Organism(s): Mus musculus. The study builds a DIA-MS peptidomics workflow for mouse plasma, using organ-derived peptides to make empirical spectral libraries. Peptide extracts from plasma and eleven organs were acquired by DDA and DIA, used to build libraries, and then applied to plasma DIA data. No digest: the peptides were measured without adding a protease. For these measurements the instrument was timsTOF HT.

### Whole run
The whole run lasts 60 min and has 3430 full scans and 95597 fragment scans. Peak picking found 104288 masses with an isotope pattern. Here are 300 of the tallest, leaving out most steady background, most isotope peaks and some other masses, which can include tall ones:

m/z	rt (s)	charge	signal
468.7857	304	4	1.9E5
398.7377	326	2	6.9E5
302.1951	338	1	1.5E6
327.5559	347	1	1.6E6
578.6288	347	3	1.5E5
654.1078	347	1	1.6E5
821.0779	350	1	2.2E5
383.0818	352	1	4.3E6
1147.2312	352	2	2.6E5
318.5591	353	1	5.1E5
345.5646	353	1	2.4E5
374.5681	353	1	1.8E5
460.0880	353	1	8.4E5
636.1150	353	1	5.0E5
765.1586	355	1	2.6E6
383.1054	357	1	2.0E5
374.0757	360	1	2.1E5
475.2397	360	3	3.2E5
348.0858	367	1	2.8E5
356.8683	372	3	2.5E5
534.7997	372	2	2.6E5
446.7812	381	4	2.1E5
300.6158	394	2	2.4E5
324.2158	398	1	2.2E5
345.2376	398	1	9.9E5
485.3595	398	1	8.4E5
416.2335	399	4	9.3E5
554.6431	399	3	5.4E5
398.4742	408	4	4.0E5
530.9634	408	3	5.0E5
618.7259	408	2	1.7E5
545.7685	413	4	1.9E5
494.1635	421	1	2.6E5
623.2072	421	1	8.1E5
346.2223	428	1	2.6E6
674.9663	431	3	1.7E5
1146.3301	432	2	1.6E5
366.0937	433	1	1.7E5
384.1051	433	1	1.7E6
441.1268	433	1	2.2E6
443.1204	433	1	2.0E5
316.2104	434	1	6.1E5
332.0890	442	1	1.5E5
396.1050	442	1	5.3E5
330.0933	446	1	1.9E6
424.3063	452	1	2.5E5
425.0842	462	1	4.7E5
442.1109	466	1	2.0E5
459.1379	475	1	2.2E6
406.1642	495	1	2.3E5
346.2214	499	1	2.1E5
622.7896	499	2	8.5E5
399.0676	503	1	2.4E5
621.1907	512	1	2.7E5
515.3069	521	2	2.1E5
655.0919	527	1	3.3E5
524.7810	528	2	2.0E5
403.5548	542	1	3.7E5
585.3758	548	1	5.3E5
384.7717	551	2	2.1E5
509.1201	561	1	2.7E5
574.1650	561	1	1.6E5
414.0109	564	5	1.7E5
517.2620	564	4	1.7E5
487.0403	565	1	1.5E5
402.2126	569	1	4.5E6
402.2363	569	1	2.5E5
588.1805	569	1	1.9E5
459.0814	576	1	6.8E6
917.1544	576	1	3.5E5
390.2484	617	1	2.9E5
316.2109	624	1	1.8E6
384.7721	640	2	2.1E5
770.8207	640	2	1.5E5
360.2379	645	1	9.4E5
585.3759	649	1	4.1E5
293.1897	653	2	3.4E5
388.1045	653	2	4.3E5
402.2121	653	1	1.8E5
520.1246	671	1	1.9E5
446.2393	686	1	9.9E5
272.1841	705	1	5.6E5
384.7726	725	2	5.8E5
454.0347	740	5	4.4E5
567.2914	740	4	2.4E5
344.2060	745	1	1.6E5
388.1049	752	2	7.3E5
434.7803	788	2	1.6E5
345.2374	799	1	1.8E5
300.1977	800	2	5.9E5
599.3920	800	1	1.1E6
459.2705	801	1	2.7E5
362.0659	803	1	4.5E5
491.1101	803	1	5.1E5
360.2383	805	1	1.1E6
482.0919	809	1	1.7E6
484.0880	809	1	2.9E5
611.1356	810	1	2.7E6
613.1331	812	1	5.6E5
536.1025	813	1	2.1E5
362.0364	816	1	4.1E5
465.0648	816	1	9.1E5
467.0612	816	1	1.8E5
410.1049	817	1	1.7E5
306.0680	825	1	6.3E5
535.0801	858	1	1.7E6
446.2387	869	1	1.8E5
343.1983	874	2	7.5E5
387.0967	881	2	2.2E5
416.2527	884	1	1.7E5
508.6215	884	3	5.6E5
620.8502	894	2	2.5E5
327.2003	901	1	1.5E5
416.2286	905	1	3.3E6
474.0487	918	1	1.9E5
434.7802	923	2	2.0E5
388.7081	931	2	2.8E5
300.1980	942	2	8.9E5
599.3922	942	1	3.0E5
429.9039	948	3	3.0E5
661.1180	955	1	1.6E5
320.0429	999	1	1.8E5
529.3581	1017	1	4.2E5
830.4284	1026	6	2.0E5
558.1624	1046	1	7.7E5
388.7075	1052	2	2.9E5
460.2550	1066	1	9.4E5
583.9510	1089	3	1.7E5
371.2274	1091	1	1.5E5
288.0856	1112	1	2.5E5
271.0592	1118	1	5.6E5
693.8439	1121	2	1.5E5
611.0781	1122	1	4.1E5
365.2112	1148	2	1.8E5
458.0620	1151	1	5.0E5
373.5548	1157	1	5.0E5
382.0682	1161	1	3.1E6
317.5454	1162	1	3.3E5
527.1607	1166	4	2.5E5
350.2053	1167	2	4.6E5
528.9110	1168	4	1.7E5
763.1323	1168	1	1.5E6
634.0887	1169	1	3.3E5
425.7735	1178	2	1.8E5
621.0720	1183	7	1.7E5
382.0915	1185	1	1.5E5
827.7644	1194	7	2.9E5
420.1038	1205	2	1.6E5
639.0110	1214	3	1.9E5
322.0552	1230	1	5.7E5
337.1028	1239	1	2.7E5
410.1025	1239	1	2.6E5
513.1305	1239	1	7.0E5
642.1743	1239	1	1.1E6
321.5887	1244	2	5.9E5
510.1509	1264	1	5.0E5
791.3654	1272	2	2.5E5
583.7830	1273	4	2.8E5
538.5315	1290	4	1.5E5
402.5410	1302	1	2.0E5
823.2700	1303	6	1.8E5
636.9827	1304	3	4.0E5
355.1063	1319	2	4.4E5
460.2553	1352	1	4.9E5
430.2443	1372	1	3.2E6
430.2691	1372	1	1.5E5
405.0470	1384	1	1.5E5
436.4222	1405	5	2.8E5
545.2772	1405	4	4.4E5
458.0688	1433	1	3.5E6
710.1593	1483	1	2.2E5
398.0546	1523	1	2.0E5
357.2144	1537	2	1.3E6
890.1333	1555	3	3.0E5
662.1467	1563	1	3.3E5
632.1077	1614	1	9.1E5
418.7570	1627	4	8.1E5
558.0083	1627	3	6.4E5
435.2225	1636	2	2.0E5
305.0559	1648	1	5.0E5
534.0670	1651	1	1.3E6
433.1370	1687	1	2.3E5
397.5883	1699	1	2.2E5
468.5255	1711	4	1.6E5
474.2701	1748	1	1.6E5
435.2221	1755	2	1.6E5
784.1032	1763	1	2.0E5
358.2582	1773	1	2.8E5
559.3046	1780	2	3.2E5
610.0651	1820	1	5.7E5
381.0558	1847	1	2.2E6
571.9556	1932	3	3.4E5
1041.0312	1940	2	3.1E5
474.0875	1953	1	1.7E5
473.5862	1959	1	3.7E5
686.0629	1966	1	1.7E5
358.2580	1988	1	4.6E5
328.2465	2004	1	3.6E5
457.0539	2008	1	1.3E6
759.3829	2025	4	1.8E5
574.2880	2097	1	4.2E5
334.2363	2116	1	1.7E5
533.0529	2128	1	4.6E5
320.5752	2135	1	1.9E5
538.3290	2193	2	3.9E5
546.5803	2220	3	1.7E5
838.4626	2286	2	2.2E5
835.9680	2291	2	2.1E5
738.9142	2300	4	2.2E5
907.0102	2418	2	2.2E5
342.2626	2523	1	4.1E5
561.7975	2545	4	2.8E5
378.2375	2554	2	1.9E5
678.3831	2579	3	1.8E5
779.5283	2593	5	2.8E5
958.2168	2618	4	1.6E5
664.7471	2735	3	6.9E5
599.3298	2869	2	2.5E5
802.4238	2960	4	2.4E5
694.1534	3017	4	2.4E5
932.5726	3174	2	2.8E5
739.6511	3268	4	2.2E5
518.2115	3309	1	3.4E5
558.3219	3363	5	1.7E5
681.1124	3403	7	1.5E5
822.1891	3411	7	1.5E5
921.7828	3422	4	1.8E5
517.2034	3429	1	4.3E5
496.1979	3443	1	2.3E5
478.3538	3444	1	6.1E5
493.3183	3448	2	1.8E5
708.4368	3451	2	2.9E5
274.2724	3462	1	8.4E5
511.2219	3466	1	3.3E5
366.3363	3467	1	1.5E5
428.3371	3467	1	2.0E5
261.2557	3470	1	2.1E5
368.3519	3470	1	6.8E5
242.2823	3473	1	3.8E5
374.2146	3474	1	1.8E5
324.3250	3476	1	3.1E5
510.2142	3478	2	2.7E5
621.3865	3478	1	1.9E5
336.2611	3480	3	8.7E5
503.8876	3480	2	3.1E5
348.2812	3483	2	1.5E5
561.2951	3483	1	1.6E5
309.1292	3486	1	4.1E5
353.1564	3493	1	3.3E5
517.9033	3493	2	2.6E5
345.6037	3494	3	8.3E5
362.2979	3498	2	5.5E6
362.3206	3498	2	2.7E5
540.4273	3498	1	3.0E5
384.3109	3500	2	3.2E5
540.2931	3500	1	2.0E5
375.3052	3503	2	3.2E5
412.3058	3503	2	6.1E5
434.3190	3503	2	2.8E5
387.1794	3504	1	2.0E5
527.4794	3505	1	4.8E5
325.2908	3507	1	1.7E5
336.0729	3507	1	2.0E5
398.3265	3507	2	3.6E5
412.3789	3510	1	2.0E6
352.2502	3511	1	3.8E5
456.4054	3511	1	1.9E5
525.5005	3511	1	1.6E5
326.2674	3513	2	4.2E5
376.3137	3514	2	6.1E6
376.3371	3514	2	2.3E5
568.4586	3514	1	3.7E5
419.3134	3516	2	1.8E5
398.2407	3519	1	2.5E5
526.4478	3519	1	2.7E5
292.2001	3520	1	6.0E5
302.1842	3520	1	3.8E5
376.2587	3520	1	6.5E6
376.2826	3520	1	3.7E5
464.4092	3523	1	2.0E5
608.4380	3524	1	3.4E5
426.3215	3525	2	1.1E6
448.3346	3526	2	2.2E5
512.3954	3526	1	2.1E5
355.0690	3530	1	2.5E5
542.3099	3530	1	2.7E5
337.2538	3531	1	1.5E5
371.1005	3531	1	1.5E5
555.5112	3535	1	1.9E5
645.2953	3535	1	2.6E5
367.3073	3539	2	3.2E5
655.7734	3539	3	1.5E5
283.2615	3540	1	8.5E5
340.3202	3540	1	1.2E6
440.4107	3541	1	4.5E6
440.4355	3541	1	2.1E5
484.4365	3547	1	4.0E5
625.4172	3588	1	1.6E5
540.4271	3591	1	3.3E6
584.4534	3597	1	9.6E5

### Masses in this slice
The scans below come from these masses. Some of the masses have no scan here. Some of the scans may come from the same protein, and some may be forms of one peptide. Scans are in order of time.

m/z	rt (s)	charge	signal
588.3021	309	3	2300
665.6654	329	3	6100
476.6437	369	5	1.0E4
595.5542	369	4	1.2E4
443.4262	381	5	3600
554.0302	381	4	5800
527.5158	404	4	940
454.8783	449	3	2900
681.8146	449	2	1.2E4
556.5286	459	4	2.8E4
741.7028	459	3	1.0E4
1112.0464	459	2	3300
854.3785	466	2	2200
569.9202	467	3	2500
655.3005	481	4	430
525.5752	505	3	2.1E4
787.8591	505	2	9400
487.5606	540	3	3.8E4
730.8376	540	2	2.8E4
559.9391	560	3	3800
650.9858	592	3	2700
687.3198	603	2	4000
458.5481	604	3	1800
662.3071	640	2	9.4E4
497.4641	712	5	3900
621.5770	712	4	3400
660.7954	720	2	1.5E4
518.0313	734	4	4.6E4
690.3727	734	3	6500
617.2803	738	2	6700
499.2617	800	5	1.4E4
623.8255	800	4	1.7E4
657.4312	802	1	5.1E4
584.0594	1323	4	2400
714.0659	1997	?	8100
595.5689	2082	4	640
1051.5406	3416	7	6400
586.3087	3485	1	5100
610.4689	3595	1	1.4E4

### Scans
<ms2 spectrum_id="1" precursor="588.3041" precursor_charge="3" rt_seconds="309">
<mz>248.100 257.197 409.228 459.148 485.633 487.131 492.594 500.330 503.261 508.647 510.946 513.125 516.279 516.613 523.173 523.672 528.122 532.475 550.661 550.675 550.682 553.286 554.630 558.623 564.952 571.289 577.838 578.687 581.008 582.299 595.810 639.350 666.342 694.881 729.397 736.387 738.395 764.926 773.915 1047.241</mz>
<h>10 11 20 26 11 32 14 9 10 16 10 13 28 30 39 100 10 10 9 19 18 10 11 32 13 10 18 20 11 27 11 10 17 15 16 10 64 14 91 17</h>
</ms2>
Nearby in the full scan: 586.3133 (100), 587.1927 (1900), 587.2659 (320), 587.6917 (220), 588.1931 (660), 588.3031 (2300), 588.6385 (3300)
Proposed peptide: SEASAKKKDESVARADA - 90%
From: Secretogranin-1 (Chgb, P16014)
Peak assignments: 503.261 is y5, 694.881 is y13++, 738.395 is y14++, 773.915 is y15++, 516.279 is y15+++, 666.342 is b13++, 729.397 is y14-H2O++, 582.299 is parent-H2O+++, 516.613 is y15+++ isotope

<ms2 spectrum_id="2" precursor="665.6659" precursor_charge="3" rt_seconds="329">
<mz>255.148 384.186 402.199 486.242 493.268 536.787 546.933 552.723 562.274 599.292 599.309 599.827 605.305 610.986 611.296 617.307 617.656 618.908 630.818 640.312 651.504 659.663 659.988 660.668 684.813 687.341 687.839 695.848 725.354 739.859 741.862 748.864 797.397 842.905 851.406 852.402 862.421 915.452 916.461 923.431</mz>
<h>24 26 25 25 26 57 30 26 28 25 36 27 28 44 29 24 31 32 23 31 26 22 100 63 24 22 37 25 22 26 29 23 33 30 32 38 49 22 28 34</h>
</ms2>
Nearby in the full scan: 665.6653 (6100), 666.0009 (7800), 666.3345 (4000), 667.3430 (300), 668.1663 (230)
Proposed peptide: SGKEVKGEEKGENQNSKF - 60%
From: Secretogranin-1 (Chgb, P16014), if the peptide is right
Peak assignments: 923.431 is y8, 797.397 is y14++, 402.199 is b4, 536.787 is b10++, 851.406 is b16++, 915.452 is b17++, 605.305 is y5-H2O, 255.148 is b3-H2O, 384.186 is b4-H2O, 741.862 is b14-H2O++, 659.663 is parent-H2O+++, 659.988 is parent-NH3+++

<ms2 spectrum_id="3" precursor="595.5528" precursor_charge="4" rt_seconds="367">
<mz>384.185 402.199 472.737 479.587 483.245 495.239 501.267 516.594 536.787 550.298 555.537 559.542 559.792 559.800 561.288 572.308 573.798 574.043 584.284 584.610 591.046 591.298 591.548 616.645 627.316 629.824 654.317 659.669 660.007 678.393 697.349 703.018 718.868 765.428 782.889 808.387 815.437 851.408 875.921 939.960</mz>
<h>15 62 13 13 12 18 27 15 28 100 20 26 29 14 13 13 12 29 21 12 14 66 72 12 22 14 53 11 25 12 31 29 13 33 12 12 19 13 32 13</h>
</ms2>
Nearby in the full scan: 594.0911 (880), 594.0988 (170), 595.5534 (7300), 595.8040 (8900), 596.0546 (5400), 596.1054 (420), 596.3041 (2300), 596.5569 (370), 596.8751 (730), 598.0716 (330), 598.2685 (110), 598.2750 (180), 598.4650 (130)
Proposed peptide: SGKEVKGEEKGENQNSKFEVR - 99%
From: Secretogranin-1 (Chgb, P16014)
Peak assignments: 550.298 is y4, 678.393 is y5, 765.428 is y6, 561.288 is y9++, 654.317 is y11++, 782.889 is y13++, 875.921 is y15++, 584.284 is y15+++, 939.960 is y16++, 660.007 is y17+++, 703.018 is y18+++, 559.542 is y19++++, 573.798 is y20++++, 402.199 is b4, 501.267 is b5, 472.737 is b9++, 536.787 is b10++, 629.824 is b12++, 851.408 is b16++, 384.185 is b4-H2O, 591.046 is parent-H2O++++, 591.298 is parent-NH3++++, 559.792 is y19++++ isotope, 591.548 is parent-NH3++++ isotope

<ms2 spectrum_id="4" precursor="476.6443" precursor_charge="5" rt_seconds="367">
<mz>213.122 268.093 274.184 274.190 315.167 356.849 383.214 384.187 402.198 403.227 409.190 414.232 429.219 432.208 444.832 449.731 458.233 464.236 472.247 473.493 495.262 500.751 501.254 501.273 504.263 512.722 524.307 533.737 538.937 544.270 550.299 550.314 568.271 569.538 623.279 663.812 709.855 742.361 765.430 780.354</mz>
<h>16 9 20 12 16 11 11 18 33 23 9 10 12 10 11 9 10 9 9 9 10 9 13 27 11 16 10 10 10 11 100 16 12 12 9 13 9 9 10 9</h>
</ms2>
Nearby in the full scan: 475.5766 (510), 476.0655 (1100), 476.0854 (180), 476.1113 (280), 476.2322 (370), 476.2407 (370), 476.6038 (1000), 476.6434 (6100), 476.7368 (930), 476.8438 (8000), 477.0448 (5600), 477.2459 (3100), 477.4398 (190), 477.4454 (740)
Same neutral mass as scan 3, at another charge and at about the same time. Recurring here: that scan's b4, b5, y4 and y6.
Proposed peptide: SGKEVKGEEKGENQNSKFEVR - 90%
From: Secretogranin-1 (Chgb, P16014)
Peak assignments: 274.190 is y2, 403.227 is y3, 550.299 is y4, 765.430 is y6, 383.214 is y6++, 504.263 is y8++, 402.198 is b4, 501.273 is b5, 458.233 is b13+++, 538.937 is b15+++, 495.262 is y8-H2O++, 709.855 is y12-NH3++, 384.187 is b4-H2O, 742.361 is b14-NH3++, 315.167 is internal GKE

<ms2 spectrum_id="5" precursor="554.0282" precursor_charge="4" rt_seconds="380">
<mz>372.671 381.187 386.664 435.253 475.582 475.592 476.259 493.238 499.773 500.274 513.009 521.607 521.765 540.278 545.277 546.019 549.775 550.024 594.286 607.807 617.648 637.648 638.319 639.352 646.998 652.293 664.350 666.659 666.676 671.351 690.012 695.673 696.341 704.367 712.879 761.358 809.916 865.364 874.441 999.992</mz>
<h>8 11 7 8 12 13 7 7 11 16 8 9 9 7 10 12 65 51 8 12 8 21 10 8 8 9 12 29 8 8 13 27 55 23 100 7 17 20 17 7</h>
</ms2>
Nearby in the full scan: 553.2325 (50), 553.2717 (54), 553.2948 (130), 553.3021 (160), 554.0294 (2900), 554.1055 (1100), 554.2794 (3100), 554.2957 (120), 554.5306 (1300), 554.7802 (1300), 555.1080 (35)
Proposed peptide: KSSYEGHPLSEERRPSPKE - 99%
From: Secretogranin-1 (Chgb, P16014)
Peak assignments: 435.253 is y7++, 499.773 is y8++, 607.807 is y10++, 664.350 is y11++, 712.879 is y12++, 475.592 is y12+++, 809.916 is y14++, 540.278 is y14+++, 874.441 is y15++, 637.648 is y16+++, 666.659 is y17+++, 695.673 is y18+++, 652.293 is b6, 704.367 is y12-NH3++, 386.664 is b7-NH3++, 549.775 is parent-NH3++++, 550.024 is parent-NH3++++ isotope

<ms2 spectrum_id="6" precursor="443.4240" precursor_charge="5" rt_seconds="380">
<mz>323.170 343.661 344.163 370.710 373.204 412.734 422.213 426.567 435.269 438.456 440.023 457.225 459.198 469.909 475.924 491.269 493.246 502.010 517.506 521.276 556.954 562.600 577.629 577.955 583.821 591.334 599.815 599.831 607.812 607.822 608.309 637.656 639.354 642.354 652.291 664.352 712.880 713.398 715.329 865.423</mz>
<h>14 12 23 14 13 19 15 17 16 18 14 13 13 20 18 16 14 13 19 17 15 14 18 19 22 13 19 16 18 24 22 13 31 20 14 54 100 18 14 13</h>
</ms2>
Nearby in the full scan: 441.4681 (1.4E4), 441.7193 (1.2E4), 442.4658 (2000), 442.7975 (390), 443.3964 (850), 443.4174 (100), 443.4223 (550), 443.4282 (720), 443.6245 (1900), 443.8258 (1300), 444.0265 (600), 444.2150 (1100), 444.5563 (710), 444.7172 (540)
Same neutral mass as scan 5, in a different charge state and at about the same time. The peaks in common include that scan's b6, y10++, y11++, y12++ and y16+++.
Proposed peptide: KSSYEGHPLSEERRPSPKE - 90%
From: Secretogranin-1 (Chgb, P16014)
Peak assignments: 373.204 is y3, 713.398 is y6, 607.812 is y10++, 664.352 is y11++, 712.880 is y12++, 521.276 is y13+++, 637.656 is y16+++, 652.291 is b6, 440.023 is parent-NH3^5, 608.309 is y10++ isotope

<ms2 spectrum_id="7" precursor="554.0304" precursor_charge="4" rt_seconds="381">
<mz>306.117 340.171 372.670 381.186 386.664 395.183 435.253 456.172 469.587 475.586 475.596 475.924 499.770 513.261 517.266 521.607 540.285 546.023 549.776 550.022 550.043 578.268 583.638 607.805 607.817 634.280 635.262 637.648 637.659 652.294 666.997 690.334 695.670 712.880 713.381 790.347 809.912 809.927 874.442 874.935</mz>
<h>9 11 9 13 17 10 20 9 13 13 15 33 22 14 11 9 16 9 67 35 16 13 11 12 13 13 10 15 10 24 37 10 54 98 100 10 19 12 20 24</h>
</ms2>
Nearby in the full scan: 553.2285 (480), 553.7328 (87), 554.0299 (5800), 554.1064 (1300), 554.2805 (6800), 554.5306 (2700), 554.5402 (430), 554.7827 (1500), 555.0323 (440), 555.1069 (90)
Same precursor as scan 5 and at about the same time. Recurring here: that scan's y10++, y12++, y12+++, y14++, y14+++, y15++, y16+++ and y18+++.
Proposed peptide: KSSYEGHPLSEERRPSPKE - 99%
From: Secretogranin-1 (Chgb, P16014)
Peak assignments: 713.381 is y6, 435.253 is y7++, 499.770 is y8++, 607.805 is y10++, 712.880 is y12++, 475.586 is y12+++, 809.912 is y14++, 540.285 is y14+++, 874.442 is y15++, 637.648 is y16+++, 695.670 is y18+++, 652.294 is b6, 395.183 is b7++, 634.280 is b6-H2O, 635.262 is b6-NH3, 386.664 is b7-NH3++, 549.776 is parent-NH3++++, 550.022 is parent-NH3++++ isotope

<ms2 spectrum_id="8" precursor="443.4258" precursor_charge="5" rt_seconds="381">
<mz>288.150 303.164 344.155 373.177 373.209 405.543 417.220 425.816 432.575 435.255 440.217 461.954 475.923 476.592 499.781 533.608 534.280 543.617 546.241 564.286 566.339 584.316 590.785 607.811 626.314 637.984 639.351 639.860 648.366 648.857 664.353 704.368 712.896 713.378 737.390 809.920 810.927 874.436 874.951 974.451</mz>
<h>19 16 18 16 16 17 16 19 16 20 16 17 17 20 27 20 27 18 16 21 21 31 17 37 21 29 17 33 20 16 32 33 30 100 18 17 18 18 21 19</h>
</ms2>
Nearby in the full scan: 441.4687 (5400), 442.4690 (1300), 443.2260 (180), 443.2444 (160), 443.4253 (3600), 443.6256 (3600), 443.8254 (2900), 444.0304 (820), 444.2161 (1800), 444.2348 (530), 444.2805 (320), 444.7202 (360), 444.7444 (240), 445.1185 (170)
Same neutral mass as scan 7, at another charge and at about the same time. Recurring here: scan 7's y7++, y8++, y10++, y14++ and y15++.
Proposed peptide: KSSYEGHPLSEERRPSPKE - 99%
From: Secretogranin-1 (Chgb, P16014)
Peak assignments: 373.209 is y3, 435.255 is y7++, 499.781 is y8++, 564.286 is y9++, 607.811 is y10++, 405.543 is y10+++, 664.353 is y11++, 809.920 is y14++, 874.436 is y15++, 303.164 is b3, 704.368 is y12-NH3++

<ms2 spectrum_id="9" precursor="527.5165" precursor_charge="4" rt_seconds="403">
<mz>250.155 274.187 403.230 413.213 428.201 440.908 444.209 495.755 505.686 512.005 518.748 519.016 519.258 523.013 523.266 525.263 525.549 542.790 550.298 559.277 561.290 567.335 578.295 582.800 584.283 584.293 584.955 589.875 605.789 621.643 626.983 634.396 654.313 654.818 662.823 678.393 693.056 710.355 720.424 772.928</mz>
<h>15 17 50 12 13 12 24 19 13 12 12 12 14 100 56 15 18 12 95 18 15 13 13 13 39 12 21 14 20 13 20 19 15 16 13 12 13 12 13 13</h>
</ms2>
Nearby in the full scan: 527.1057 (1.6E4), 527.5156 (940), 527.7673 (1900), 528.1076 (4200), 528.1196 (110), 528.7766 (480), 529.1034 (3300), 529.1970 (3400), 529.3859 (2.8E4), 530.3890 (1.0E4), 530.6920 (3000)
Compared with scan 3, the neutral mass is about 272.15 Da lighter. The peaks in common include scan 3's y4, y5, y9++, y11++ and y15+++.
Proposed peptide: EVKGEEKGENQNSKFEVR - 90%
From: Secretogranin-1 (Chgb, P16014)
Peak assignments: 274.187 is y2, 403.230 is y3, 550.298 is y4, 678.393 is y5, 561.290 is y9++, 654.313 is y11++, 584.283 is y15+++, 626.983 is y16+++, 495.755 is y8-NH3++, 525.263 is b5-H2O, 605.789 is b11-H2O++, 523.013 is parent-H2O++++, 444.209 is internal KGEE, 523.266 is parent-H2O++++ isotope, 654.818 is y11++ isotope

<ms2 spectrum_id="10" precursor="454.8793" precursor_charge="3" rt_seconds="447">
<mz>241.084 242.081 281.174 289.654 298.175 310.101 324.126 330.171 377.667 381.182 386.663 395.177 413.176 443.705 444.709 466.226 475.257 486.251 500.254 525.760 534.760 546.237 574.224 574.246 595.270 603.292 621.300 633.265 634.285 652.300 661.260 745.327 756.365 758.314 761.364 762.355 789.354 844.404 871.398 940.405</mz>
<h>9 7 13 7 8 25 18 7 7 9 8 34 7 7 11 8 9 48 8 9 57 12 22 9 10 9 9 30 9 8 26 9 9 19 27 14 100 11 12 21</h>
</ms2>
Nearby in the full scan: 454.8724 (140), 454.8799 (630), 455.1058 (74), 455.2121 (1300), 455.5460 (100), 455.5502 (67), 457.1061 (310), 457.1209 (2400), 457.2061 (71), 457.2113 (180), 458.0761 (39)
Proposed peptide: KSSYEGHPLSEE - 99%
From: Secretogranin-1 (Chgb, P16014)
Peak assignments: 574.246 is y10++, 466.226 is b4, 595.270 is b5, 652.300 is b6, 789.354 is b7, 395.177 is b7++, 443.705 is b8++, 500.254 is b9++, 634.285 is b6-H2O, 386.663 is b7-NH3++, 534.760 is b10-H2O++, 298.175 is internal PLS

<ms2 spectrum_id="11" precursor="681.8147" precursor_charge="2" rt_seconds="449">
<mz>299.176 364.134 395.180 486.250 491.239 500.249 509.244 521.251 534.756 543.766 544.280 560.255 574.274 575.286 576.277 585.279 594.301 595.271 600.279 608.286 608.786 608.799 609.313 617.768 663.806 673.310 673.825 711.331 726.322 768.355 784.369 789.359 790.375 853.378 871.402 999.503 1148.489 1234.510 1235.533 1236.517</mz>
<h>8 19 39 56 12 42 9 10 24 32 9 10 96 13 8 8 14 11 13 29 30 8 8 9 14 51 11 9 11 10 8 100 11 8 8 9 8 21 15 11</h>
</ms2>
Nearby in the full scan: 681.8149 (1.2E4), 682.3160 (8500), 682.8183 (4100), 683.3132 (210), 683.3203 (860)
Same neutral mass as scan 10, at another charge and at about the same time. Recurring here: that scan's b5, b7, b7++ and b9++.
Proposed peptide: KSSYEGHPLSEE - 99%
From: Secretogranin-1 (Chgb, P16014)
Peak assignments: 364.134 is y3, 574.274 is y5, 711.331 is y6, 768.355 is y7, 1234.510 is y11, 617.768 is y11++, 595.271 is b5, 789.359 is b7, 395.180 is b7++, 999.503 is b9, 500.249 is b9++, 543.766 is b10++, 608.286 is b11++, 491.239 is b9-H2O++, 534.756 is b10-H2O++, 673.310 is parent-NH3++, 608.786 is b11++ isotope

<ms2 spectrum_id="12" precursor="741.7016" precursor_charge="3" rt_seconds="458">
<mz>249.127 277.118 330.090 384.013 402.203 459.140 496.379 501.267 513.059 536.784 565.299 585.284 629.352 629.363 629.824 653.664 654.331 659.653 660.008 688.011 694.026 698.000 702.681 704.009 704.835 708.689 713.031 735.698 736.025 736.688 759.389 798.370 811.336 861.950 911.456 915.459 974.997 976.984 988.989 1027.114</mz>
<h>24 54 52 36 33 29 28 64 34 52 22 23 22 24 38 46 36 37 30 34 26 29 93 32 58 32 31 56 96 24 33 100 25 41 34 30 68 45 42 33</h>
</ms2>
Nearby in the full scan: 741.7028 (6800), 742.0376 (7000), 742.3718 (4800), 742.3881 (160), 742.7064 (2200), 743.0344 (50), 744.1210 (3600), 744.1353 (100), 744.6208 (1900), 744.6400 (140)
Compared with scan 3, the neutral mass is about 156.10 Da lighter. Shared peaks include that scan's b4, b5, b10++ and b12++. Moved by the same mass, divided by the ion's charge: scan 3's y13++ to 704.835 (y12++ here).
Proposed peptide: SGKEVKGEEKGENQNSKFEV - 90%
From: Secretogranin-1 (Chgb, P16014)
Peak assignments: 704.835 is y12++, 911.456 is y16++, 402.203 is b4, 501.267 is b5, 629.363 is b6, 536.784 is b10++, 565.299 is b11++, 629.824 is b12++, 915.459 is b17++, 988.989 is b18++, 735.698 is parent-H2O+++, 736.025 is parent-NH3+++

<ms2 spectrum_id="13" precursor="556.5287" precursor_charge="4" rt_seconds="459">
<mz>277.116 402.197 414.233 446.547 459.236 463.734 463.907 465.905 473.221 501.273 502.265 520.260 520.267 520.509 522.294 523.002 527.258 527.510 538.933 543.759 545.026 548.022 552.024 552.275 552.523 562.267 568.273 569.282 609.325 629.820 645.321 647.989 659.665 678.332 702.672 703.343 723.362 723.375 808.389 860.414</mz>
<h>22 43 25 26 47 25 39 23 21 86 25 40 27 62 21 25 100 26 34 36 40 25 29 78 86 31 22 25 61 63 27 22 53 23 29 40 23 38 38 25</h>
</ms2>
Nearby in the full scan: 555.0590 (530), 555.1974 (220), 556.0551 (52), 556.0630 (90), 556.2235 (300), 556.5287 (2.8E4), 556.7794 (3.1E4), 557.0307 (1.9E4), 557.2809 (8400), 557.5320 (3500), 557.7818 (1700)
Same neutral mass as scan 12, in a different charge state and at about the same time. The peaks in common include that scan's b4, b5 and b12++.
Proposed peptide: SGKEVKGEEKGENQNSKFEV - 90%
From: Secretogranin-1 (Chgb, P16014)
Peak assignments: 522.294 is y4, 609.325 is y5, 723.362 is y6, 402.197 is b4, 501.273 is b5, 629.820 is b12++, 538.933 is b15+++, 659.665 is b18+++, 702.672 is b19+++, 463.734 is b9-H2O++, 678.332 is b13-NH3++, 552.024 is parent-H2O++++, 552.275 is parent-NH3++++, 414.233 is internal GKEV, 552.523 is parent-NH3++++ isotope

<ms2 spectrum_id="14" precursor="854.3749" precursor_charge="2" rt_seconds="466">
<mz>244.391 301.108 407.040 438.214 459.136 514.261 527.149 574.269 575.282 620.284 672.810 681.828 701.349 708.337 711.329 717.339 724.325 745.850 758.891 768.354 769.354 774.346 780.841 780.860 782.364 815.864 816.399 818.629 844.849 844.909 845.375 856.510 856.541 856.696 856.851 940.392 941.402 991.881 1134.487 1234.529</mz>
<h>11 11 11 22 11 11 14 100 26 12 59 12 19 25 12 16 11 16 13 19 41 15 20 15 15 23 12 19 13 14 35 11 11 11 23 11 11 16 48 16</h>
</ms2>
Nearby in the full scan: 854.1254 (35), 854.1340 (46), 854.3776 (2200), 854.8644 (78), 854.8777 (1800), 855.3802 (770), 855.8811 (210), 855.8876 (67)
Against scan 10, this peptide measures about 345.12 Da heavier. Moved by the same mass, divided by the ion's charge: that scan's b5 to 940.392 (b9 here), b7 to 1134.487 (b11 here), b9++ to 672.810 (b13++ here).
Proposed peptide: SGSNKSSYEGHPLSEE - 90%
From: Secretogranin-1 (Chgb, P16014)
Peak assignments: 574.269 is y5, 711.329 is y6, 768.354 is y7, 1234.529 is y11, 782.364 is y14++, 940.392 is b9, 1134.487 is b11, 672.810 is b13++, 780.841 is b15++, 845.375 is parent-H2O++, 941.402 is b9 isotope

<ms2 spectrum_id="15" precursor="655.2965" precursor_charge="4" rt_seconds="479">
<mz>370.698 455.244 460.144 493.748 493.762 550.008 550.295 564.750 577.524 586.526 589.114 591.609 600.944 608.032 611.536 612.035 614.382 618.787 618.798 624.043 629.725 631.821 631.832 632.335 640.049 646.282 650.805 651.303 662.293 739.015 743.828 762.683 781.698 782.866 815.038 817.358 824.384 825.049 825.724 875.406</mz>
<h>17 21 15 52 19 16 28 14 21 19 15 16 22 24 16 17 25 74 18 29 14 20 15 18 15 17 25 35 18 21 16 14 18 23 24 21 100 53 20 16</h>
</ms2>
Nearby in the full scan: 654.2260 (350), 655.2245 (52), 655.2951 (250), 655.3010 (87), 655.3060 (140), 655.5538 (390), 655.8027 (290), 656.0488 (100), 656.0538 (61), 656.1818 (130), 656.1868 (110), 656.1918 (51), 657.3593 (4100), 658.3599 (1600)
Proposed peptide: unassigned

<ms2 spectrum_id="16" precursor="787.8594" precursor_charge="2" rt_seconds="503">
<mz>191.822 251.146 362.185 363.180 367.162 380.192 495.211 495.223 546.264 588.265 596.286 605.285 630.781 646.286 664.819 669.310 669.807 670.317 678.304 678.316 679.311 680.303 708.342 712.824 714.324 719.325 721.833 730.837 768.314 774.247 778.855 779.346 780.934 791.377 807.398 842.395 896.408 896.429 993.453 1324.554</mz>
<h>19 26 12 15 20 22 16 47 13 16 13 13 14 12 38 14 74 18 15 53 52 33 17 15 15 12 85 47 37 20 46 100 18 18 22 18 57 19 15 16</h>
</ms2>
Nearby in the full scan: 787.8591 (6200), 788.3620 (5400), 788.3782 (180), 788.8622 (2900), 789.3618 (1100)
Proposed peptide: HIEDSGEKPNTFSN - 99%
From: Secretogranin-1 (Chgb, P16014)
Peak assignments: 367.162 is y3, 679.311 is y6, 807.398 is y7, 1324.554 is y12, 719.325 is y13++, 251.146 is b2, 380.192 is b3, 495.223 is b4, 768.314 is b7, 896.408 is b8, 993.453 is b9, 678.316 is b12++, 721.833 is b13++, 362.185 is b3-H2O, 669.310 is b12-H2O++, 669.807 is b12-NH3++, 712.824 is b13-H2O++, 778.855 is parent-H2O++, 779.346 is parent-NH3++

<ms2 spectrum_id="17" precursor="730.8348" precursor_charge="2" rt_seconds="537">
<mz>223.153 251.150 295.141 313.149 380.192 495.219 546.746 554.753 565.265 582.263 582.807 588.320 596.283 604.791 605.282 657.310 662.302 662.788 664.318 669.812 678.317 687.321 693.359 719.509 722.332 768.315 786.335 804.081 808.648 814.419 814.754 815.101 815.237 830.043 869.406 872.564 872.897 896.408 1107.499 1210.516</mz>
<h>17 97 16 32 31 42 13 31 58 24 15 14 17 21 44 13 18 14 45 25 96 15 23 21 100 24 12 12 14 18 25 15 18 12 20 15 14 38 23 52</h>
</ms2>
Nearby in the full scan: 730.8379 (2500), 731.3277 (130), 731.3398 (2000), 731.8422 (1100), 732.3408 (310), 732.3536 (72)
Relative to scan 16, the neutral mass is about 114.05 Da lighter. Shared peaks include scan 16's b2, b3, b4, b7, b8 and b12++. Shifted by that mass, divided by the ion's charge: scan 16's y6 to 565.265 (y5 here), y7 to 693.359 (y6 here), y12 to 1210.516 (y11 here), y13++ to 662.302 (y12++ here).
Proposed peptide: HIEDSGEKPNTFS - 99%
From: Secretogranin-1 (Chgb, P16014)
Peak assignments: 565.265 is y5, 693.359 is y6, 1210.516 is y11, 662.302 is y12++, 251.150 is b2, 380.192 is b3, 495.219 is b4, 582.263 is b5, 768.315 is b7, 896.408 is b8, 1107.499 is b10, 604.791 is b11++, 678.317 is b12++, 669.812 is b12-NH3++, 223.153 is a2, 722.332 is parent-NH3++, 295.141 is internal PNT-H2O, 313.149 is internal PNT

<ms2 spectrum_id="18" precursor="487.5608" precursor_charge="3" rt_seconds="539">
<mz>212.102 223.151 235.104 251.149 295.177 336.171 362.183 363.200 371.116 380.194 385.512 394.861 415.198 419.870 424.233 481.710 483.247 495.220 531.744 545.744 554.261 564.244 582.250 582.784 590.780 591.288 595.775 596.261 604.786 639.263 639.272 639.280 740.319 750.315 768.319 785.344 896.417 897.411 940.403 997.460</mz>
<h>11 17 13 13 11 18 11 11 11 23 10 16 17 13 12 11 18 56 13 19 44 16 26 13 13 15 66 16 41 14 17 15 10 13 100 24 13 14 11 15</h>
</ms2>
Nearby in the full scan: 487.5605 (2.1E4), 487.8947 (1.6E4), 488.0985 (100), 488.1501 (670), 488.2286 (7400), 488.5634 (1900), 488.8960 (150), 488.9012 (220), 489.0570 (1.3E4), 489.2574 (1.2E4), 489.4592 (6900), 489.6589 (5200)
The same neutral mass as scan 17, in a different charge state and at about the same time. Shared peaks include scan 17's b2, b3, b4, b5, b7, b8 and b11++.
Proposed peptide: HIEDSGEKPNTFS - 99%
From: Secretogranin-1 (Chgb, P16014)
Peak assignments: 251.149 is b2, 380.194 is b3, 495.220 is b4, 582.250 is b5, 639.272 is b6, 768.319 is b7, 896.417 is b8, 554.261 is b10++, 604.786 is b11++, 235.104 is y2-H2O, 362.183 is b3-H2O, 564.244 is b5-H2O, 750.315 is b7-H2O, 545.744 is b10-NH3++, 595.775 is b11-H2O++, 596.261 is b11-NH3++, 223.151 is a2, 740.319 is a7, 212.102 is internal PN

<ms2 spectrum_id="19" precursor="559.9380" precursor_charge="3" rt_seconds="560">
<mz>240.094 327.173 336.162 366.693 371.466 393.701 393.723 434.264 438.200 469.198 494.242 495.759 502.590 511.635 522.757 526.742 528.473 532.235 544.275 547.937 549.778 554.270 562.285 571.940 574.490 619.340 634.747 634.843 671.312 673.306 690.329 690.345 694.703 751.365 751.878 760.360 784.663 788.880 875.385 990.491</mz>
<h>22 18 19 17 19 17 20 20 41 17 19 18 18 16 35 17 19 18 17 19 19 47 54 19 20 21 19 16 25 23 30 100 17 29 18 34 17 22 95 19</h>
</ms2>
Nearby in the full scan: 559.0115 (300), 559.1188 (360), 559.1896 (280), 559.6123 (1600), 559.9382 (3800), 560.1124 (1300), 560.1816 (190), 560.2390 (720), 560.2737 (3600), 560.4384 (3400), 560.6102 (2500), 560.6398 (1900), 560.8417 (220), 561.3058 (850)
Proposed peptide: DTRNTTADLQKAGEGT - 90%
From: Hepatoma-derived growth factor-related protein 3 (Hdgfl3, Q9JMG7)
Peak assignments: 562.285 is y6, 690.345 is y7, 760.360 is b7, 875.385 is b8, 438.200 is b8++, 751.365 is b14++, 544.275 is y6-H2O, 673.306 is y7-NH3, 393.701 is y8-NH3++, 671.312 is b6-H2O, 336.162 is b6-H2O++, 554.270 is parent-NH3+++

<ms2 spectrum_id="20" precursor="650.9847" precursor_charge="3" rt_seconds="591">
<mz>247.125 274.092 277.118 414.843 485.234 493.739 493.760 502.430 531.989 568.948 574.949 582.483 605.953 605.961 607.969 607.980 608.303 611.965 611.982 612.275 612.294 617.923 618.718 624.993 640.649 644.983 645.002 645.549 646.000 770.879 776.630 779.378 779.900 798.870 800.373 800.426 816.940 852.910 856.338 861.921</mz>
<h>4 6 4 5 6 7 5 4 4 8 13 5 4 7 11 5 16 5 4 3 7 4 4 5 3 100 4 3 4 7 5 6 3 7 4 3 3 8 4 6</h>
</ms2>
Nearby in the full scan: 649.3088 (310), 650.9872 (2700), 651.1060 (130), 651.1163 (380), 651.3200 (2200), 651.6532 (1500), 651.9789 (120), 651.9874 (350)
Against scan 12, this peptide measures about 272.15 Da lighter. Moved by the same mass, divided by the ion's charge: scan 12's b12++ to 493.739 (b9++ here), b17++ to 779.378 (b14++ here), b18++ to 852.910 (b15++ here).
Proposed peptide: EVKGEEKGENQNSKFEV - 90%
From: Secretogranin-1 (Chgb, P16014)
Peak assignments: 247.125 is y2, 861.921 is y15++, 574.949 is y15+++, 607.969 is y16+++, 800.426 is b7, 493.739 is b9++, 779.378 is b14++, 852.910 is b15++, 485.234 is b9-NH3++, 770.879 is b14-NH3++, 644.983 is parent-H2O+++, 277.118 is internal FE, 608.303 is y16+++ isotope

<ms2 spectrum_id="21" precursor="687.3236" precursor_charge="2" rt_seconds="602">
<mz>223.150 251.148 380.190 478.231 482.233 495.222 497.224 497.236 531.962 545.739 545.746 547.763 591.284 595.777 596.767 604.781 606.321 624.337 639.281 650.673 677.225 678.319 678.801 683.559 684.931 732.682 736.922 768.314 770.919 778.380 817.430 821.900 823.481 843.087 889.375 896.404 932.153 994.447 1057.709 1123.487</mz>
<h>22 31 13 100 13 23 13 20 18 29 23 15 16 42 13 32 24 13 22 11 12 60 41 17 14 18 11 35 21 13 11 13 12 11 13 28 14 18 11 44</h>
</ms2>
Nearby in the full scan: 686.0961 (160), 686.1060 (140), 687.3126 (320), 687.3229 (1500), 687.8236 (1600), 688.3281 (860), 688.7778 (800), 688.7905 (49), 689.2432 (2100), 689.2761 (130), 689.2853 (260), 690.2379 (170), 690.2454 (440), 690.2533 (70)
Compared with scan 17, the neutral mass is about 87.02 Da lighter. Shared peaks include scan 17's b2, b3, b4, b7, b8 and b11++. Shifted by that mass: that scan's y5 to 478.231 (y4 here), y11 to 1123.487 (y10 here).
Proposed peptide: HIEDSGEKPNTF - 99%
From: Secretogranin-1 (Chgb, P16014)
Peak assignments: 478.231 is y4, 606.321 is y5, 994.447 is y9, 1123.487 is y10, 251.148 is b2, 380.190 is b3, 495.222 is b4, 639.281 is b6, 768.314 is b7, 896.404 is b8, 497.236 is b9++, 604.781 is b11++, 545.746 is b10-NH3++, 595.777 is b11-H2O++, 678.319 is parent-H2O++, 678.801 is parent-NH3++

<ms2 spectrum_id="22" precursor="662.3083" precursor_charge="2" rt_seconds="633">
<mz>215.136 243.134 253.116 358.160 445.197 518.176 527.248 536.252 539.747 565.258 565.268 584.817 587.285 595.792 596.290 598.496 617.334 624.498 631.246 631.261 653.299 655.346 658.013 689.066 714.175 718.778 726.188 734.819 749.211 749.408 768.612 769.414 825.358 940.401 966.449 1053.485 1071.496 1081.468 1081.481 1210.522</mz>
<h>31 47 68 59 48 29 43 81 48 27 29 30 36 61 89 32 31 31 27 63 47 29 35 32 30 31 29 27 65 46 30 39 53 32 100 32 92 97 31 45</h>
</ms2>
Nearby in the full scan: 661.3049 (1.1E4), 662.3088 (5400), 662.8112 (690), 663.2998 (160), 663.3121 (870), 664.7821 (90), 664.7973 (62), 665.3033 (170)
Against scan 17, this peptide measures about 137.05 Da lighter. Shared peaks include that scan's y5 and y11. Shifted by that mass, divided by the ion's charge: that scan's b3 to 243.134 (b2 here), b4 to 358.160 (b3 here), b7 to 631.261 (b6 here), b11++ to 536.252 (b10++ here).
Proposed peptide: IEDSGEKPNTFS - 99%
From: Secretogranin-1 (Chgb, P16014)
Peak assignments: 253.116 is y2, 565.258 is y5, 966.449 is y9, 1081.481 is y10, 1210.522 is y11, 243.134 is b2, 358.160 is b3, 445.197 is b4, 631.261 is b6, 1071.496 is b10, 536.252 is b10++, 1053.485 is b10-H2O, 527.248 is b10-H2O++, 215.136 is a2, 653.299 is parent-H2O++

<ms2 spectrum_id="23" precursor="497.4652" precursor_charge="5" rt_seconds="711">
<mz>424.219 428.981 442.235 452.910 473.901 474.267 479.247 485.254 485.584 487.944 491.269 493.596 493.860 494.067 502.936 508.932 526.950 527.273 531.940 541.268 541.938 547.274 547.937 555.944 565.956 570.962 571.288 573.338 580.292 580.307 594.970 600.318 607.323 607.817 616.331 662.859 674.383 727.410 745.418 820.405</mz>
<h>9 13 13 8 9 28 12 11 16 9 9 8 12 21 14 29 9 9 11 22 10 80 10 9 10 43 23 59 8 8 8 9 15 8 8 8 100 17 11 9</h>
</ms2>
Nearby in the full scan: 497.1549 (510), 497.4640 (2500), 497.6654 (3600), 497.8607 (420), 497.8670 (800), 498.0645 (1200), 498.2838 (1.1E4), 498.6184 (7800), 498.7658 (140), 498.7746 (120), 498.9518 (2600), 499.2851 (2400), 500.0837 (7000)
Proposed peptide: EERRPSPKESKEADVATVRLGE - 90%
From: Secretogranin-1 (Chgb, P16014)
Peak assignments: 474.267 is y4, 573.338 is y5, 674.383 is y6, 745.418 is y7, 580.307 is y11++, 571.288 is b4, 662.859 is b11++, 442.235 is b11+++, 485.254 is b12+++, 508.932 is b13+++, 820.405 is b14++, 547.274 is b14+++, 580.292 is b15+++, 727.410 is y7-H2O, 493.860 is parent-H2O^5, 494.067 is parent-NH3^5, 485.584 is b12+++ isotope

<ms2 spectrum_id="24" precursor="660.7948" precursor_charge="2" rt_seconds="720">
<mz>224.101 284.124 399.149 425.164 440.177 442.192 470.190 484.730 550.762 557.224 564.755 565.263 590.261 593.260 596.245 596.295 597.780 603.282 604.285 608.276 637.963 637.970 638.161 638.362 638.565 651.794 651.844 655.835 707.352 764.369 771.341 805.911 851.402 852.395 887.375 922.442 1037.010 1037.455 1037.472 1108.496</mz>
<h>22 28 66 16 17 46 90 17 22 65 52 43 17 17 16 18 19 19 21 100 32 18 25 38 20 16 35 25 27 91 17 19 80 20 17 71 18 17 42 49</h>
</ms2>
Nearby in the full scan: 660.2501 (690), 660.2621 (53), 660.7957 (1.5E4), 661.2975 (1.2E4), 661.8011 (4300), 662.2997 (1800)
Proposed peptide: DPADASGTRWASS - 99%
From: Secretogranin-1 (Chgb, P16014)
Peak assignments: 707.352 is y6, 764.369 is y7, 851.402 is y8, 922.442 is y9, 1037.472 is y10, 1108.496 is y11, 603.282 is y12++, 284.124 is b3, 399.149 is b4, 470.190 is b5, 557.224 is b6, 564.755 is b11++, 608.276 is b12++, 442.192 is a5, 651.794 is parent-H2O++

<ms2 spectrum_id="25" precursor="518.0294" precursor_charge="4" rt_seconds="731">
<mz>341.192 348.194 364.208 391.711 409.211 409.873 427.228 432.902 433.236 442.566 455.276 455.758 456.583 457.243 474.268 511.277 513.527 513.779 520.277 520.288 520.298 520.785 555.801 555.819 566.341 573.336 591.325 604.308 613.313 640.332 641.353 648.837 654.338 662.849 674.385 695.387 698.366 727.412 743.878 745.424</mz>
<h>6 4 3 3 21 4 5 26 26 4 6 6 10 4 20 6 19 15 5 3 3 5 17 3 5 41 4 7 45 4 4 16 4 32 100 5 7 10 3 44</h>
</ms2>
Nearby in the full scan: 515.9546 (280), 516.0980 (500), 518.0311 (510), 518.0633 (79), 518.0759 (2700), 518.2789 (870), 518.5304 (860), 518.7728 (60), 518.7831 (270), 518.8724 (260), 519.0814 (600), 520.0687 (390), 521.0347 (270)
Relative to scan 23, the neutral mass is about 414.20 Da lighter. Recurring here: scan 23's y4, y5, y6 and y7. Shifted by that mass, divided by the ion's charge: that scan's b11++ to 455.758 (b8++ here), b14++ to 613.313 (b11++ here), b14+++ to 409.211 (b11+++ here).
Proposed peptide: RPSPKESKEADVATVRLGE - 99%
From: Secretogranin-1 (Chgb, P16014)
Peak assignments: 474.268 is y4, 573.336 is y5, 674.385 is y6, 745.424 is y7, 341.192 is b3, 566.341 is b5, 695.387 is b6, 348.194 is b6++, 391.711 is b7++, 455.758 is b8++, 520.277 is b9++, 555.801 is b10++, 613.313 is b11++, 409.211 is b11+++, 662.849 is b12++, 698.366 is b13++, 641.353 is b18+++, 457.243 is y4-NH3, 727.412 is y7-H2O, 364.208 is y7-H2O++, 743.878 is y14-NH3++, 511.277 is b9-H2O++, 604.308 is b11-H2O++, 654.338 is b12-NH3++, 513.527 is parent-H2O++++, 513.779 is parent-NH3++++

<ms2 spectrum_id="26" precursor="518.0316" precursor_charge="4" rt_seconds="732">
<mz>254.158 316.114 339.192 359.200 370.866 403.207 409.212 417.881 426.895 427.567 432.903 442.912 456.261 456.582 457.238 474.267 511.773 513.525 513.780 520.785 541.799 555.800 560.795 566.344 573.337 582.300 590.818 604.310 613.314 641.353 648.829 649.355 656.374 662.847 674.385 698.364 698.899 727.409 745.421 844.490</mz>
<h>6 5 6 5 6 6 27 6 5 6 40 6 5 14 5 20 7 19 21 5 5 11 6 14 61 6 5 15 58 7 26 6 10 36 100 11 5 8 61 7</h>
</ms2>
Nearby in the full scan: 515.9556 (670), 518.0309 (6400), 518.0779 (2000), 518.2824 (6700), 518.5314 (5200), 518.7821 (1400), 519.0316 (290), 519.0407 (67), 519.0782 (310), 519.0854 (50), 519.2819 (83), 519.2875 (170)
Same precursor as scan 25 and at about the same time. The peaks in common include scan 25's b11+++, b12++, b13++, b18+++, y4, y5, y6 and y7.
Proposed peptide: RPSPKESKEADVATVRLGE - 99%
From: Secretogranin-1 (Chgb, P16014)
Peak assignments: 474.267 is y4, 573.337 is y5, 674.385 is y6, 745.421 is y7, 844.490 is y8, 254.158 is b2, 566.344 is b5, 555.800 is b10++, 370.866 is b10+++, 613.314 is b11++, 409.212 is b11+++, 662.847 is b12++, 698.364 is b13++, 641.353 is b18+++, 456.261 is y4-H2O, 457.238 is y4-NH3, 656.374 is y6-H2O, 727.409 is y7-H2O, 339.192 is b6-H2O++, 511.773 is b9-NH3++, 604.310 is b11-H2O++, 513.525 is parent-H2O++++, 513.780 is parent-NH3++++, 316.114 is internal EAD

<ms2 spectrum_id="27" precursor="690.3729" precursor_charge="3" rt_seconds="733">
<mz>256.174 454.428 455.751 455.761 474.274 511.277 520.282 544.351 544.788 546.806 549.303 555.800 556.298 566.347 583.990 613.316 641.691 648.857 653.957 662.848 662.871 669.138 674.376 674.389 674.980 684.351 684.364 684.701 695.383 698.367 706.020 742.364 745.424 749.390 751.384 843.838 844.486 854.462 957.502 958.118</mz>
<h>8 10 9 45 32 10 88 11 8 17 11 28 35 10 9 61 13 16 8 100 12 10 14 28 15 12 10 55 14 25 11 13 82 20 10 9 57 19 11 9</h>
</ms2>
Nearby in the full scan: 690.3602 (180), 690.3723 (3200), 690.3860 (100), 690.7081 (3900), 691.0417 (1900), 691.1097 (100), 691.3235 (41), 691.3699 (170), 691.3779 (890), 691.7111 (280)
The same neutral mass as scan 26, at another charge and at about the same time. The peaks in common include that scan's b10++, b11++, b12++, b13++, y4, y6, y7 and y8.
Proposed peptide: RPSPKESKEADVATVRLGE - 99%
From: Secretogranin-1 (Chgb, P16014)
Peak assignments: 474.274 is y4, 674.389 is y6, 745.424 is y7, 844.486 is y8, 566.347 is b5, 695.383 is b6, 455.761 is b8++, 520.282 is b9++, 555.800 is b10++, 613.316 is b11++, 662.848 is b12++, 698.367 is b13++, 511.277 is b9-H2O++, 684.364 is parent-H2O+++, 684.701 is parent-NH3+++, 556.298 is b10++ isotope

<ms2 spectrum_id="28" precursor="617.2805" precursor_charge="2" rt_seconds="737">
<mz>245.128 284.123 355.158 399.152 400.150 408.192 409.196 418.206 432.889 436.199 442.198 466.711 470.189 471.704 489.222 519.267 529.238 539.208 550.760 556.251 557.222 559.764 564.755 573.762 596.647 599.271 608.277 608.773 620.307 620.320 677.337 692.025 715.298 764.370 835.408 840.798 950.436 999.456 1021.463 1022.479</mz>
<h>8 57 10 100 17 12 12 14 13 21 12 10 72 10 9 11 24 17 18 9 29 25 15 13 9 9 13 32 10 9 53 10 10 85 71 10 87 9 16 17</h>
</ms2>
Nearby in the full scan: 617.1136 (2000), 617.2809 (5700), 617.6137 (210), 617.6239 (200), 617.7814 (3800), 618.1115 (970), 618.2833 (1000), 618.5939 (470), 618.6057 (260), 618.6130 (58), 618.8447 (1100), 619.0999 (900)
Relative to scan 24, this peptide measures about 87.03 Da lighter. The peaks in common include that scan's b3, b4, b5, b6 and b11++. Moved by the same mass: scan 24's y6 to 620.320 (y5 here), y7 to 677.337 (y6 here), y8 to 764.370 (y7 here), y9 to 835.408 (y8 here), y10 to 950.436 (y9 here).
Proposed peptide: DPADASGTRWAS - 99%
From: Secretogranin-1 (Chgb, P16014)
Peak assignments: 519.267 is y4, 620.320 is y5, 677.337 is y6, 764.370 is y7, 835.408 is y8, 418.206 is y8++, 950.436 is y9, 1021.463 is y10, 559.764 is y11++, 284.123 is b3, 399.152 is b4, 470.189 is b5, 557.222 is b6, 715.298 is b8, 436.199 is b9++, 529.238 is b10++, 564.755 is b11++, 409.196 is y8-H2O++, 466.711 is y9-H2O++, 550.760 is y11-H2O++, 539.208 is b6-H2O, 556.251 is b11-NH3++, 608.277 is parent-H2O++, 608.773 is parent-NH3++

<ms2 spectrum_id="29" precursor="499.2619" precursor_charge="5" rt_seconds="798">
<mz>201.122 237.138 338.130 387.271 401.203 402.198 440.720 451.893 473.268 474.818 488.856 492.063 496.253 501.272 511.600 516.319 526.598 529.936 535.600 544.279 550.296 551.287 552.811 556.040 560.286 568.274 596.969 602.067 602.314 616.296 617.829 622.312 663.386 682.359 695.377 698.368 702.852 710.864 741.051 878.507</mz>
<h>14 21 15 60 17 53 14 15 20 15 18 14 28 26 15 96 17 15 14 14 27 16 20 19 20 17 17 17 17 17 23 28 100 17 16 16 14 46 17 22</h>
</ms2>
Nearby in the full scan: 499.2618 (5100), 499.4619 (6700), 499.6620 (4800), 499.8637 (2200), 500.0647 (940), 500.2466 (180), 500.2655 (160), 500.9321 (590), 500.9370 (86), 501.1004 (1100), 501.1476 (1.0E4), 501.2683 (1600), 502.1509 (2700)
Against scan 4, this peptide measures about 113.09 Da heavier. Recurring here: that scan's b4 and b5. Moved by the same mass: that scan's y2 to 387.271 (y3 here), y3 to 516.319 (y4 here), y4 to 663.386 (y5 here), y6 to 878.507 (y7 here).
Proposed peptide: SGKEVKGEEKGENQNSKFEVRL - 90%
From: Secretogranin-1 (Chgb, P16014)
Peak assignments: 387.271 is y3, 516.319 is y4, 663.386 is y5, 878.507 is y7, 617.829 is y10++, 682.359 is y11++, 710.864 is y12++, 402.198 is b4, 501.272 is b5

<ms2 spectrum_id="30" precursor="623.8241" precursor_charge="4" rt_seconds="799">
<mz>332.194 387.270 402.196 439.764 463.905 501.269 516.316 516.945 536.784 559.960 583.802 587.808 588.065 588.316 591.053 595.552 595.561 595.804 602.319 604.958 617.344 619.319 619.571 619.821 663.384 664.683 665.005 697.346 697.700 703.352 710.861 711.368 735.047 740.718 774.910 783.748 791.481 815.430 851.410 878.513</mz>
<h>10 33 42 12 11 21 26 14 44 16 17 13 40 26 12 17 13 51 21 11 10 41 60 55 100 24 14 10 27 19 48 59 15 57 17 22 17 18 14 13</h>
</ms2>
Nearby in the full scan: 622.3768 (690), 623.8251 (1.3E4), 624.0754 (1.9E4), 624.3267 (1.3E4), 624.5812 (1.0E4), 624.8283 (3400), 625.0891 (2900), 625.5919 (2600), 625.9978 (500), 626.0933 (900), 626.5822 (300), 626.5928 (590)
The same neutral mass as scan 29, in a different charge state and at about the same time. Shared peaks include scan 29's b4, b5, y3, y4, y5, y7 and y12++.
Proposed peptide: SGKEVKGEEKGENQNSKFEVRL - 99%
From: Secretogranin-1 (Chgb, P16014)
Peak assignments: 387.270 is y3, 516.316 is y4, 663.384 is y5, 332.194 is y5++, 791.481 is y6, 878.513 is y7, 439.764 is y7++, 710.861 is y12++, 774.910 is y13++, 516.945 is y13+++, 559.960 is y14+++, 664.683 is y17+++, 697.700 is y18+++, 740.718 is y19+++, 402.196 is b4, 501.269 is b5, 815.430 is b8, 536.784 is b10++, 851.410 is b16++, 619.319 is parent-H2O++++, 619.571 is parent-NH3++++, 619.821 is parent-NH3++++ isotope, 711.368 is y12++ isotope

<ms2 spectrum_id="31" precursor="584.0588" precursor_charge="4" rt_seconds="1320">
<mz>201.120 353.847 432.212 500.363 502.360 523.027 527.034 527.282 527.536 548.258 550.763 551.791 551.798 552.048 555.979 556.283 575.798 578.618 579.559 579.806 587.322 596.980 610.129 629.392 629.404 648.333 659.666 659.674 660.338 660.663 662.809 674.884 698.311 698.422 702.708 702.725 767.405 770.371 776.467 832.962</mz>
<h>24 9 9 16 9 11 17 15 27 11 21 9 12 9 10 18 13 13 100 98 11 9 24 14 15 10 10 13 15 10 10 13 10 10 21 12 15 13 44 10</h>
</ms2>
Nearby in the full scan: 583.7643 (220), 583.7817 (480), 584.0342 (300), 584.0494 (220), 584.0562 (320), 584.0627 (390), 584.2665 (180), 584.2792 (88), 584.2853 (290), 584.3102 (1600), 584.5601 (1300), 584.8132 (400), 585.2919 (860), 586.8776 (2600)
Against scan 9, the neutral mass is about 226.17 Da heavier. Shifted by that mass, divided by the ion's charge: that scan's y2 to 500.363 (y4 here), y3 to 629.392 (y5 here), y4 to 776.467 (y6 here), y11++ to 767.405 (y13++ here), y15+++ to 659.674 (y17+++ here).
Proposed peptide: EVKGEEKGENQNSKFEVRLL - 90%
From: Secretogranin-1 (Chgb, P16014)
Peak assignments: 500.363 is y4, 629.392 is y5, 776.467 is y6, 767.405 is y13++, 659.674 is y17+++, 527.034 is y18++++, 551.798 is y19++++, 550.763 is b10++, 662.809 is b12-H2O++, 770.371 is b14-H2O++, 201.120 is a2, 579.559 is parent-H2O++++, 579.806 is parent-NH3++++, 527.282 is y18++++ isotope, 527.536 is y18++++ 2nd isotope, 552.048 is y19++++ isotope

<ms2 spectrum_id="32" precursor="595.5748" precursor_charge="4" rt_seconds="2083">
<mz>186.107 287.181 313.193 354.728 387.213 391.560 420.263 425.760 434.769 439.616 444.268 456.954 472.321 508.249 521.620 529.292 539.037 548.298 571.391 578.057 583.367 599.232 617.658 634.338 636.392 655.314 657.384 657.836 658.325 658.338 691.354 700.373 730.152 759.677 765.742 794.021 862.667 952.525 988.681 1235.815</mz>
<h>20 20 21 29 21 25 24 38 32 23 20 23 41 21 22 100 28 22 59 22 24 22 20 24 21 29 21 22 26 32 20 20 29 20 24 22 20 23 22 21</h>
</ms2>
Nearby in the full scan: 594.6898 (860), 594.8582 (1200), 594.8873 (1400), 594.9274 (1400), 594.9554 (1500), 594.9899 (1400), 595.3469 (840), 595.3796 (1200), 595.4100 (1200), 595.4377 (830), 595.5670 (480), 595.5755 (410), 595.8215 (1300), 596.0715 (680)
Proposed peptide: PRQFPKLNMSDLDEHVRLLA - 90%
From: AMP deaminase 3 (Ampd3, O08739)
Peak assignments: 472.321 is y4, 571.391 is y5, 354.728 is y6++, 952.525 is y8, 634.338 is y11++, 617.658 is y16+++, 529.292 is b4, 657.836 is b11++, 691.354 is y12-NH3++, 548.298 is b9-NH3++, 658.338 is b11++ isotope

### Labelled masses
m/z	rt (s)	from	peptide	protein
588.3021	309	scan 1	SEASAKKKDESVARADA	Chgb
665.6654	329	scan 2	SGKEVKGEEKGENQNSKF (uncertain)	Chgb, if the peptide is right
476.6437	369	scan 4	SGKEVKGEEKGENQNSKFEVR	Chgb
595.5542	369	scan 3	SGKEVKGEEKGENQNSKFEVR	Chgb
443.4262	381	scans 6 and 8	KSSYEGHPLSEERRPSPKE	Chgb
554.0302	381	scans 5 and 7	KSSYEGHPLSEERRPSPKE	Chgb
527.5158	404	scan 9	EVKGEEKGENQNSKFEVR	Chgb
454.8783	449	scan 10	KSSYEGHPLSEE	Chgb
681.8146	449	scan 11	KSSYEGHPLSEE	Chgb
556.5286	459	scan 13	SGKEVKGEEKGENQNSKFEV	Chgb
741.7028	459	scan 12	SGKEVKGEEKGENQNSKFEV	Chgb
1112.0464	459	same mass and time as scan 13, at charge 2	SGKEVKGEEKGENQNSKFEV	Chgb
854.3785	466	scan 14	SGSNKSSYEGHPLSEE	Chgb
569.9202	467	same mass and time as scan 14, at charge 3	SGSNKSSYEGHPLSEE	Chgb
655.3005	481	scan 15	unassigned	-
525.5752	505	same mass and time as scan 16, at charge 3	HIEDSGEKPNTFSN	Chgb
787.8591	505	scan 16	HIEDSGEKPNTFSN	Chgb
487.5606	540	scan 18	HIEDSGEKPNTFS	Chgb
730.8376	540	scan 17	HIEDSGEKPNTFS	Chgb
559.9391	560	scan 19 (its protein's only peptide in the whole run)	DTRNTTADLQKAGEGT	Hdgfl3 (rests on one peptide)
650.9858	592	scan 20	EVKGEEKGENQNSKFEV	Chgb
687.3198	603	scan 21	HIEDSGEKPNTF	Chgb
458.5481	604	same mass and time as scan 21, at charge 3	HIEDSGEKPNTF	Chgb
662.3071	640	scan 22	IEDSGEKPNTFS	Chgb
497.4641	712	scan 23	EERRPSPKESKEADVATVRLGE	Chgb
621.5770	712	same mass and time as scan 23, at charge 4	EERRPSPKESKEADVATVRLGE	Chgb
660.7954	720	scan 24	DPADASGTRWASS	Chgb
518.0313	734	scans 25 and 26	RPSPKESKEADVATVRLGE	Chgb
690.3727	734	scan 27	RPSPKESKEADVATVRLGE	Chgb
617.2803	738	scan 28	DPADASGTRWAS	Chgb
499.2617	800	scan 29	SGKEVKGEEKGENQNSKFEVRL	Chgb
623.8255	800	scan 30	SGKEVKGEEKGENQNSKFEVRL	Chgb
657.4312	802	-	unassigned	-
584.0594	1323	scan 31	EVKGEEKGENQNSKFEVRLL	Chgb
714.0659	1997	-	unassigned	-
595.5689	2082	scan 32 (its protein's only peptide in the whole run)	PRQFPKLNMSDLDEHVRLLA	Ampd3 (rests on one peptide)
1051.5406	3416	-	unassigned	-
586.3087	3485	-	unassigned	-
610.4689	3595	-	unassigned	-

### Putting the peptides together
- Scans 1, 3, 4, 5, 6, 7, 8, 9, 10, 11, 12, 13, 14, 16, 17, 18, 20, 21, 22, 23, 24, 25, 26, 27, 28, 29, 30 and 31: 18 peptides of Secretogranin-1 (Chgb, P16014). These scans cover residues 64-86, 88-100, 186-199, 202-218 and 295-330 of its 677 residues. Scan 2 may belong here too.